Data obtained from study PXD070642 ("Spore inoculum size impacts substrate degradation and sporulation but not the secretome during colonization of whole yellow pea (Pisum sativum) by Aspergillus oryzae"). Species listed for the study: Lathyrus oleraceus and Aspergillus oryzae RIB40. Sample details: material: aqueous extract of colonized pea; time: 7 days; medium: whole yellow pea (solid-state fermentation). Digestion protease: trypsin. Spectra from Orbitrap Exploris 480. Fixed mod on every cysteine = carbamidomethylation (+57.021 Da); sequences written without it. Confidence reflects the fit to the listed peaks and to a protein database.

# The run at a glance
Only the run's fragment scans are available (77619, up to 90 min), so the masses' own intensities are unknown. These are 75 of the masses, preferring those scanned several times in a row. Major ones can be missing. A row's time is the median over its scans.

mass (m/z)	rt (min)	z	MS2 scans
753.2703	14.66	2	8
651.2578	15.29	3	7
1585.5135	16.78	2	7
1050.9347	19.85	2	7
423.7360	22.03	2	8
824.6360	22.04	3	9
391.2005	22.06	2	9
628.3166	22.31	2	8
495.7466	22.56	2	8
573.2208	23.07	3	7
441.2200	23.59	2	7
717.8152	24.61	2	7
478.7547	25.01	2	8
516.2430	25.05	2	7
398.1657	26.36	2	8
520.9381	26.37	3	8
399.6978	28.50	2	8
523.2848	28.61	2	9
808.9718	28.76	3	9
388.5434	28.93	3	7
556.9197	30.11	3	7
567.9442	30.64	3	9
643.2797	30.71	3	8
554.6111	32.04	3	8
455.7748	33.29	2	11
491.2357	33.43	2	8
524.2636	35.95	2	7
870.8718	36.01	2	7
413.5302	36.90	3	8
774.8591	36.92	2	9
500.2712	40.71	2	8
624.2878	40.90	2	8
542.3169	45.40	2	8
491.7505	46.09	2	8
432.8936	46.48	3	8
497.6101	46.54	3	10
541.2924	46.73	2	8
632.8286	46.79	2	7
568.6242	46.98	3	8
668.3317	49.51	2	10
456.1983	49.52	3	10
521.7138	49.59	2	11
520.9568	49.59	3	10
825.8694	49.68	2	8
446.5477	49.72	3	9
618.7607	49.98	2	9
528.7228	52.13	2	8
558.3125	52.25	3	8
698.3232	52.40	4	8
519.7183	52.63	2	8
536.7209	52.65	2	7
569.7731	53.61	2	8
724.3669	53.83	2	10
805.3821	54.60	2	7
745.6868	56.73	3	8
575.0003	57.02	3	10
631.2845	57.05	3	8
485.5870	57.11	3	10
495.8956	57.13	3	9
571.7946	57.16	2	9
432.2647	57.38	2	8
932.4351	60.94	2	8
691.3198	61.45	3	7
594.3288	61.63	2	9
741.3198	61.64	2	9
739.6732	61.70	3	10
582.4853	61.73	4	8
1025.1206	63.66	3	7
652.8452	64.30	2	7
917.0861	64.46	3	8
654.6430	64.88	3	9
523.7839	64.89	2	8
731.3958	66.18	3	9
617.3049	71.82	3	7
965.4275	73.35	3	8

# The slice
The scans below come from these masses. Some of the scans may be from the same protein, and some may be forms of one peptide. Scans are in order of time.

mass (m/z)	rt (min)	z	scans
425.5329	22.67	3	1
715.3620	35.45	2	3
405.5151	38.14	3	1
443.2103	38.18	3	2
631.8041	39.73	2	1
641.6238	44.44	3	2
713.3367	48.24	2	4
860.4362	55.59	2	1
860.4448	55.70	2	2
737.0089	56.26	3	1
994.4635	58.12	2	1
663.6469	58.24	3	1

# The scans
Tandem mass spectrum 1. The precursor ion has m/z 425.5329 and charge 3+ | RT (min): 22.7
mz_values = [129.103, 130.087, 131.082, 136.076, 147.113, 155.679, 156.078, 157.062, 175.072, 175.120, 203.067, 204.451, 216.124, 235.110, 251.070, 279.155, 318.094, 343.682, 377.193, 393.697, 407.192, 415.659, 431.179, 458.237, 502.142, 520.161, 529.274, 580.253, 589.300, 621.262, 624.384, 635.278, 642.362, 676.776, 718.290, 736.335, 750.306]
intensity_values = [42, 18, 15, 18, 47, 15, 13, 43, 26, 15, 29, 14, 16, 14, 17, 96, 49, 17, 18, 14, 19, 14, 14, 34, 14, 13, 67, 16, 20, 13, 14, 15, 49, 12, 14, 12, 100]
Peptide call: SDSDDIIASSHK - confident, 98%
From: AA9 family lytic polysaccharide monooxygenase A (AA9A, Q2US83)
Fragment matches: 129.10 = y1-H2O | 130.09 = y1-NH3 | 147.11 = y1 | 175.07 = a2 | 203.07 = b2 | 318.09 = internal DSD | 431.18 = internal SDDI | 458.24 = y4 | 502.14 = b5-H2O | 529.27 = y5 | 642.36 = y6

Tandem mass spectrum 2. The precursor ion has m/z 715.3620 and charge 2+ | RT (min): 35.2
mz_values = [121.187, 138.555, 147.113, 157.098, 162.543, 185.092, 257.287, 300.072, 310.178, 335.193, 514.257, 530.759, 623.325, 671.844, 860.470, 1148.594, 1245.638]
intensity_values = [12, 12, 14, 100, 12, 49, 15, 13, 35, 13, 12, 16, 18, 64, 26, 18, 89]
Peptide call: SPPSNSPITDVTSK - fairly confident, 90%
From: AA9 family lytic polysaccharide monooxygenase A (AA9A, Q2US83)
Fragment matches: 147.11 = y1 | 157.10 = a2 | 185.09 = b2 | 335.19 = y3 | 623.33 = y12++ | 671.84 = y13++ | 860.47 = y8 | 1148.59 = y11 | 1245.64 = y12

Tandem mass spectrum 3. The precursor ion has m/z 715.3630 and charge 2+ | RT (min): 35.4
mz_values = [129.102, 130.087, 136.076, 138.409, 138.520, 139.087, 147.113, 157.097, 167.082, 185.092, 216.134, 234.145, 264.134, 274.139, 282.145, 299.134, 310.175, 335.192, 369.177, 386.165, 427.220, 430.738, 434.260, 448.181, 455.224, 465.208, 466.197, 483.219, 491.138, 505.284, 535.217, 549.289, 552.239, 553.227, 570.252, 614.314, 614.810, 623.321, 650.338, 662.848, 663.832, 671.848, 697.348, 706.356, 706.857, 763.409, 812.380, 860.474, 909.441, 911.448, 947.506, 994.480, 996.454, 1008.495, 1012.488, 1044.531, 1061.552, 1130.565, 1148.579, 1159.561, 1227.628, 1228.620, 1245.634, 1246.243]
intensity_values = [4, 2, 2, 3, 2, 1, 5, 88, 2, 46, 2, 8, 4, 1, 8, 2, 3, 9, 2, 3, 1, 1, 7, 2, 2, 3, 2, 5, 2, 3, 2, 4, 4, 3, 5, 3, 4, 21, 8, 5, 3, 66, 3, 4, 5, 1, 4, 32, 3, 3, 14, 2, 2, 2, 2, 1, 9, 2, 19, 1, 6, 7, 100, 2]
The same precursor as scan 2 and at about the same time. The peaks in common include scan 2's b2, y1, y3, y8, y11, y12, y12++ and y13++.
Peptide call: SPPSNSPITDVTSK - confident, 99%
From: AA9 family lytic polysaccharide monooxygenase A (AA9A, Q2US83)
Fragment matches: 129.10 = y1-H2O | 130.09 = y1-NH3 | 147.11 = y1 | 157.10 = a2 | 167.08 = b2-H2O | 185.09 = b2 | 216.13 = y2-H2O | 234.15 = y2 | 264.13 = b3-H2O | 282.15 = b3 | 299.13 = internal PSN | 335.19 = y3 | 369.18 = b4 | 386.17 = internal PSNS | 427.22 = internal PITD | 430.74 = y8++ | 434.26 = y4 | 455.22 = a5 | 465.21 = b5-H2O | 466.20 = b5-NH3 | 483.22 = b5 | 549.29 = y5 | 552.24 = b6-H2O | 553.23 = b6-NH3 | 570.25 = b6 | 614.31 = y12-H2O++ | 614.81 = y12-NH3++ | 623.32 = y12++ | 650.34 = y6 | 662.85 = y13-H2O++ | 671.85 = y13++ | 706.36 = precursor-H2O++ | 706.86 = precursor-NH3++ | 860.47 = y8 | 947.51 = y9 | 996.45 = b10 | 1044.53 = y10-NH3 | 1061.55 = y10 | 1130.57 = y11-H2O | 1148.58 = y11 | 1227.63 = y12-H2O | 1228.62 = y12-NH3 | 1245.63 = y12

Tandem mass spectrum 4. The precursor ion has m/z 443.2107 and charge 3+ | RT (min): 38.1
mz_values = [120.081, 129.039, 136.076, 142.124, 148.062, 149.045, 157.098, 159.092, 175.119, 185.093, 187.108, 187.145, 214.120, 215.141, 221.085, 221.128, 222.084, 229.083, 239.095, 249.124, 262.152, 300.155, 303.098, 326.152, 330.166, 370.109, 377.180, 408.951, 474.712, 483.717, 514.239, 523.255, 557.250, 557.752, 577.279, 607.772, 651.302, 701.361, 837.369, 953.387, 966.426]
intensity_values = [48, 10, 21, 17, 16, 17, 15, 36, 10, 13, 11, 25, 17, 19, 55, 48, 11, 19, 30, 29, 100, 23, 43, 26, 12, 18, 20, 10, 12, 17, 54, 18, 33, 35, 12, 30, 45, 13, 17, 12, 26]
Peptide call: ITFEWHHDSR - confident, 99%
From: AA9 family lytic polysaccharide monooxygenase A (AA9A, Q2US83)
Fragment matches: 120.08 = imm(F) | 159.09 = imm(W) | 175.12 = y1 | 187.15 = a2 | 215.14 = b2 | 221.13 = internal TF-CO | 249.12 = internal TF | 262.15 = y2 | 326.15 = y5++ | 377.18 = y3 | 474.71 = y7-H2O++ | 483.72 = y7++ | 514.24 = y4 | 557.25 = y8++ | 557.75 = y8++ M+1 | 607.77 = y9++ | 651.30 = y5 | 837.37 = y6 | 966.43 = y7

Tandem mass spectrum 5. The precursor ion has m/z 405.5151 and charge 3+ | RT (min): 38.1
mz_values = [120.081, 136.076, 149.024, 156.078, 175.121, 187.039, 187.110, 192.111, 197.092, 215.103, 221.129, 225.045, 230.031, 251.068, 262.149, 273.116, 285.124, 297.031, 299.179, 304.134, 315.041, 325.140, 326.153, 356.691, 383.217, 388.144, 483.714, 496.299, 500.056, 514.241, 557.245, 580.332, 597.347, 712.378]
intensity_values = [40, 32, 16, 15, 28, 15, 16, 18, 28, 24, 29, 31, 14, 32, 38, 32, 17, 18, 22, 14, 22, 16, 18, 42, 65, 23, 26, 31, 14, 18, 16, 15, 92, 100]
Relative to scan 4, the neutral mass is about 113.09 Da lighter. Recurring here: that scan's y1, y2, y4, y5++, y7++ and y8++.
Peptide call: TFEWHHDSR - confident, 99%
From: AA9 family lytic polysaccharide monooxygenase A (AA9A, Q2US83)
Fragment matches: 120.08 = imm(F) | 175.12 = y1 | 221.13 = a2 | 262.15 = y2 | 326.15 = y5++ | 483.71 = y7++ | 514.24 = y4 | 557.25 = y8++

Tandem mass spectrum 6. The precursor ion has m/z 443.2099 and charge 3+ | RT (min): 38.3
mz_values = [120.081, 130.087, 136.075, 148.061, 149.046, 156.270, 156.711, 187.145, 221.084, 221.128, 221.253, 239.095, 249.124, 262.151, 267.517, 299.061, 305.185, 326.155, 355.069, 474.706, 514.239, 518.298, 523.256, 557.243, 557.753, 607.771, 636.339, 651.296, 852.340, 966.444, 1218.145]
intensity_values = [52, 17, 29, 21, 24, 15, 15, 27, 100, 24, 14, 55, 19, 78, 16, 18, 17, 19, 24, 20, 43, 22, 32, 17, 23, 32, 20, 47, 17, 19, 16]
The same precursor as scan 4 and at about the same time. The peaks in common include scan 4's y2, y4, y5, y5++, y8++ and y9++.
Peptide call: ITFEWHHDSR - confident, 99%
From: AA9 family lytic polysaccharide monooxygenase A (AA9A, Q2US83)
Fragment matches: 120.08 = imm(F) | 187.15 = a2 | 262.15 = y2 | 326.16 = y5++ | 474.71 = y7-H2O++ | 514.24 = y4 | 557.24 = y8++ | 607.77 = y9++ | 651.30 = y5

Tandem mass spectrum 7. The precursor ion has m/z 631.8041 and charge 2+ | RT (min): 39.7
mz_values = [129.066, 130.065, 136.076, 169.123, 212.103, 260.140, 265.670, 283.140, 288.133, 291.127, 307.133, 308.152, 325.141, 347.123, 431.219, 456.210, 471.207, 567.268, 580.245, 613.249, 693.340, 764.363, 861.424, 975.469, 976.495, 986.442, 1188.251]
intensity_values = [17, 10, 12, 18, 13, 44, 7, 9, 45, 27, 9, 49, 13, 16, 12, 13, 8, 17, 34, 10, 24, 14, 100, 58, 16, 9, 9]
Peptide call: TWNPAIGSTCR - confident, 99%
From: DNA, SC103 (AO090103000216, Q2TYJ8)
Fragment matches: 212.10 = internal NP | 260.14 = a2 | 283.14 = internal NPA | 288.13 = b2 | 431.22 = y8++ | 580.25 = y5 | 693.34 = y6 | 764.36 = y7 | 861.42 = y8 | 975.47 = y9

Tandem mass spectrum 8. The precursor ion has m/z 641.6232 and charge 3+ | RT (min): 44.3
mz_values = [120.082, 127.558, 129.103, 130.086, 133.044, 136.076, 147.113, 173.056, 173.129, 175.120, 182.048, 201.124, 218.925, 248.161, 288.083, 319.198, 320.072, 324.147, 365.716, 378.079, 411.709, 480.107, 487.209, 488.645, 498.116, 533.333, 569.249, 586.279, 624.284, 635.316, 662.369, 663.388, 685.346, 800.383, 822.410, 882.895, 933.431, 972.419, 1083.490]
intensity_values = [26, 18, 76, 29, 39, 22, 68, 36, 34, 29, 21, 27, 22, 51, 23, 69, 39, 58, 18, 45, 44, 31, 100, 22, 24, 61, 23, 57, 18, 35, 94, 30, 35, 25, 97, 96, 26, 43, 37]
Peptide call: WHYVVDGDECETIATK - confident, 99%
From: DNA, SC103 (AO090103000216, Q2TYJ8)
Fragment matches: 129.10 = y1-H2O | 130.09 = y1-NH3 | 133.04 = imm(C(cam)) | 136.08 = imm(Y) | 147.11 = y1 | 173.06 = internal DG | 248.16 = y2 | 288.08 = internal DGD | 319.20 = y3 | 324.15 = b2 | 411.71 = y7++ | 487.21 = b3 | 533.33 = y5 | 586.28 = b4 | 662.37 = y6 | 685.35 = b5 | 800.38 = b6 | 822.41 = y7 | 933.43 = y8-H2O | 972.42 = b8

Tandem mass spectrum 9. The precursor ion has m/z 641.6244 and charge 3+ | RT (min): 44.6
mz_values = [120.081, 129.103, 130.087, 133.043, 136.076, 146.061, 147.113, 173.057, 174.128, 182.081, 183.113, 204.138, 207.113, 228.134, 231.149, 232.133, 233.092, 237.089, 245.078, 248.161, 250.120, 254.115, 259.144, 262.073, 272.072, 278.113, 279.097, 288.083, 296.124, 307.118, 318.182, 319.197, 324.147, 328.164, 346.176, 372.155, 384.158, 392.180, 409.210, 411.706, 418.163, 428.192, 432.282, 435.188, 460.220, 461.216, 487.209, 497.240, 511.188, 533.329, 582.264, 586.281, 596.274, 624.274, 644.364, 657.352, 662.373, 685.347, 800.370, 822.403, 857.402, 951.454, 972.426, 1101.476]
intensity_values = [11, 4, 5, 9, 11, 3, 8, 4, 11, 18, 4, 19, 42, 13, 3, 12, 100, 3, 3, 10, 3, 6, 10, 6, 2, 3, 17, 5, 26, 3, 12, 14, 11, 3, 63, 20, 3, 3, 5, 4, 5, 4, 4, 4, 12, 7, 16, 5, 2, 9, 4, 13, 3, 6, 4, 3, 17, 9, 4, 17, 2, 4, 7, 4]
Same precursor as scan 8 and at about the same time. Shared peaks include that scan's b8, y1, y2, y3, y5, y6, y7 and y7++.
Peptide call: WHYVVDGDECETIATK - confident, 99%
From: DNA, SC103 (AO090103000216, Q2TYJ8)
Fragment matches: 129.10 = y1-H2O | 130.09 = y1-NH3 | 133.04 = imm(C(cam)) | 136.08 = imm(Y) | 147.11 = y1 | 248.16 = y2 | 288.08 = internal DGD | 319.20 = y3 | 324.15 = b2 | 411.71 = y7++ | 432.28 = y4 | 487.21 = b3 | 533.33 = y5 | 586.28 = b4 | 644.36 = y6-H2O | 657.35 = a5 | 662.37 = y6 | 685.35 = b5 | 800.37 = b6 | 822.40 = y7 | 857.40 = b7 | 951.45 = y8 | 972.43 = b8 | 1101.48 = b9

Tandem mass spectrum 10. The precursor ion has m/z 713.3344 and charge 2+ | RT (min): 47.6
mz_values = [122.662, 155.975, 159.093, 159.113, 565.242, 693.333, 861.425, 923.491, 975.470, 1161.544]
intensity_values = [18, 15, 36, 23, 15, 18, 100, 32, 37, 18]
Against scan 7, the neutral mass is about 163.06 Da heavier. The peaks in common include scan 7's y6, y8 and y9.
Peptide call: YTWNPAIGSTCR - fairly confident, 90%
From: DNA, SC103 (AO090103000216, Q2TYJ8)
Fragment matches: 159.09 = imm(W) | 565.24 = b4 | 693.33 = y6 | 861.43 = y8 | 975.47 = y9 | 1161.54 = y10

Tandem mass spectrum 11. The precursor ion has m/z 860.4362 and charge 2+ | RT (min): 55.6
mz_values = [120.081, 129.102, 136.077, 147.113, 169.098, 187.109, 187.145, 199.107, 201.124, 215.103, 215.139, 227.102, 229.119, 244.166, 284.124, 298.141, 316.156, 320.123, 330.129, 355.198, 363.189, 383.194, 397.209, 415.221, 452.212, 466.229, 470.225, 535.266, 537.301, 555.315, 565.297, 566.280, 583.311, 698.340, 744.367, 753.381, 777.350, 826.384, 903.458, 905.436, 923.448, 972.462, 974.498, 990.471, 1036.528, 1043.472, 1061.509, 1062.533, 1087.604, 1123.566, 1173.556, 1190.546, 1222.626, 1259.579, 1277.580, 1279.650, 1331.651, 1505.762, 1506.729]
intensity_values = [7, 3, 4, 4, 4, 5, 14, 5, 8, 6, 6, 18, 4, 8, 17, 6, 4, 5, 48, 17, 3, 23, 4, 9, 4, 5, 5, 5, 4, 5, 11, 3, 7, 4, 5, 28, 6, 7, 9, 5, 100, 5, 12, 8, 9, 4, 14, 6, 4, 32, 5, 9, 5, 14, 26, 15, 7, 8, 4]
Peptide call: TLPEGVSIPGAYTATDK - fairly confident, 90%
From: AA9 family lytic polysaccharide monooxygenase A (AA9A, Q2US83)
Fragment matches: 129.10 = y1-H2O | 136.08 = imm(Y) | 147.11 = y1 | 169.10 = internal VS-H2O | 187.11 = internal VS | 187.15 = a2 | 199.11 = internal PE-CO | 201.12 = internal SI | 215.14 = b2 | 227.10 = internal PE | 284.12 = internal PEG | 355.20 = internal SIPG | 363.19 = y3 | 383.19 = internal PEGV | 397.21 = internal LPEG | 470.23 = internal PEGVS | 535.27 = y5 | 583.31 = internal PEGVSI | 698.34 = y6 | 744.37 = y15-H2O++ | 753.38 = y15++ | 826.38 = y8 | 905.44 = y9-H2O | 923.45 = y9 | 1036.53 = y10 | 1123.57 = y11 | 1222.63 = y12 | 1279.65 = y13 | 1505.76 = y15

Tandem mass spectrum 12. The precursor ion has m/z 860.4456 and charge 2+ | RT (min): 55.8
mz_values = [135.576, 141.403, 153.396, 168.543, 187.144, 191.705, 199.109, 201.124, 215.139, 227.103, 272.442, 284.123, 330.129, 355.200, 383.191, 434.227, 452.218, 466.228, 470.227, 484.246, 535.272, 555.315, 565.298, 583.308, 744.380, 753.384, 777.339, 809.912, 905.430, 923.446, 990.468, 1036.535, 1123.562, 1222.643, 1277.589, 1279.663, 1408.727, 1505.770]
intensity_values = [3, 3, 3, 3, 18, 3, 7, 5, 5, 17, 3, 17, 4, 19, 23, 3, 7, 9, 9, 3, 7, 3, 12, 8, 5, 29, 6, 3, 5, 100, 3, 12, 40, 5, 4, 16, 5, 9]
Same precursor as scan 11 and at about the same time. Recurring here: that scan's y5, y9, y10, y11, y12, y13, y15 and y15++.
Peptide call: TLPEGVSIPGAYTATDK - confident, 99%
From: AA9 family lytic polysaccharide monooxygenase A (AA9A, Q2US83)
Fragment matches: 187.14 = a2 | 199.11 = internal PE-CO | 201.12 = internal SI | 215.14 = b2 | 227.10 = internal PE | 284.12 = internal PEG | 355.20 = internal SIPG | 383.19 = internal PEGV | 434.23 = y4 | 470.23 = internal PEGVS | 535.27 = y5 | 583.31 = internal PEGVSI | 744.38 = y15-H2O++ | 753.38 = y15++ | 809.91 = y16++ | 905.43 = y9-H2O | 923.45 = y9 | 1036.54 = y10 | 1123.56 = y11 | 1222.64 = y12 | 1279.66 = y13 | 1505.77 = y15

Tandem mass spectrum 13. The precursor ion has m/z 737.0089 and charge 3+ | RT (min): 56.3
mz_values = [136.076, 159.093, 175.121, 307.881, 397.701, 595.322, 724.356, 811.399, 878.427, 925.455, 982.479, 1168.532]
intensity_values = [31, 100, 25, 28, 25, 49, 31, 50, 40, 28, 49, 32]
Peptide call: AVWINDVDQGEGNSESGYIR - fairly confident, 90%
From: AA9 family lytic polysaccharide monooxygenase A (AA9A, Q2US83)
Fragment matches: 136.08 = imm(Y) | 159.09 = imm(W) | 175.12 = y1 | 595.32 = y5 | 724.36 = y6 | 811.40 = y7 | 925.46 = y8 | 982.48 = y9 | 1168.53 = y11

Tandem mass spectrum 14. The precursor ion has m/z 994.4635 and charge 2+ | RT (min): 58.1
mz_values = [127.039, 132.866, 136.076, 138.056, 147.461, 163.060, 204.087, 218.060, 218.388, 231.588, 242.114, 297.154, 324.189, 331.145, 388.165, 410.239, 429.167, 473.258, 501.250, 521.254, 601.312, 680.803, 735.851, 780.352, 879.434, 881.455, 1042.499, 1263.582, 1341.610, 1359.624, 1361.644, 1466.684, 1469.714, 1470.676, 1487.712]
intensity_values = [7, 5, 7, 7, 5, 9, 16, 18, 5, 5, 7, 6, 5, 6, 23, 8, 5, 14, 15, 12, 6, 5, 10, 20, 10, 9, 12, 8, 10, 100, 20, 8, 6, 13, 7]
Peptide call: GCIGIQPGYYVCVGTESK - confident, 99%
From: DNA, SC103 (AO090103000216, Q2TYJ8)
Fragment matches: 136.08 = imm(Y) | 218.06 = b2 | 331.15 = b3 | 388.17 = b4 | 473.26 = a5 | 501.25 = b5 | 521.25 = y5 | 780.35 = y7 | 879.43 = y8 | 1042.50 = y9 | 1341.61 = y12-H2O | 1359.62 = y12 | 1470.68 = y13-NH3 | 1487.71 = y13

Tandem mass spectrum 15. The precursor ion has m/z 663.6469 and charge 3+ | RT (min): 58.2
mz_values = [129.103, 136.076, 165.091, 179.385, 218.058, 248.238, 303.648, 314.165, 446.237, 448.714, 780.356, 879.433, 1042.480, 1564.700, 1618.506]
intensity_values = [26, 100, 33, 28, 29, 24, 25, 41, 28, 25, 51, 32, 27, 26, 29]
Peptide call: GCIGIQPGYYVCVGTESK picked at isotope +1 - tentative, 60%
From: DNA, SC103 (AO090103000216, Q2TYJ8), if the peptide is right
Fragment matches: 129.10 = y1-H2O | 136.08 = imm(Y) | 218.06 = b2 | 780.36 = y7 | 879.43 = y8 | 1042.48 = y9

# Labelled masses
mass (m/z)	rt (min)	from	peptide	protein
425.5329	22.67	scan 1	SDSDDIIASSHK	AA9A
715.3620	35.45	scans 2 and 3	SPPSNSPITDVTSK	AA9A
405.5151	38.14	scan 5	TFEWHHDSR	AA9A
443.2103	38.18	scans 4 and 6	ITFEWHHDSR	AA9A
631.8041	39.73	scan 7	TWNPAIGSTCR	DNA, SC103 (Q2TYJ8)
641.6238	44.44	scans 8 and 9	WHYVVDGDECETIATK	DNA, SC103 (Q2TYJ8)
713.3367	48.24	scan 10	YTWNPAIGSTCR	DNA, SC103 (Q2TYJ8)
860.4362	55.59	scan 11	TLPEGVSIPGAYTATDK	AA9A
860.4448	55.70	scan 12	TLPEGVSIPGAYTATDK	AA9A
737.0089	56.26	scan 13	AVWINDVDQGEGNSESGYIR	AA9A
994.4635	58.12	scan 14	GCIGIQPGYYVCVGTESK	DNA, SC103 (Q2TYJ8)
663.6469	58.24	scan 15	GCIGIQPGYYVCVGTESK picked at isotope +1 (uncertain)	DNA, SC103 (Q2TYJ8), if the peptide is right

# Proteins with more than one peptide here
- Scans 1, 2, 3, 4, 5, 6, 11, 12 and 13: 6 peptides of AA9 family lytic polysaccharide monooxygenase A (AA9A, Q2US83). These scans cover residues 26-59, 82-103 and 195-211 of its 367 residues.
- Scans 7, 8, 9, 10 and 14: 4 peptides of DNA, SC103 (AO090103000216, Q2TYJ8). These scans cover residues 167-184, 227-242 and 251-262 of its 276 residues. Scan 15 may belong here too.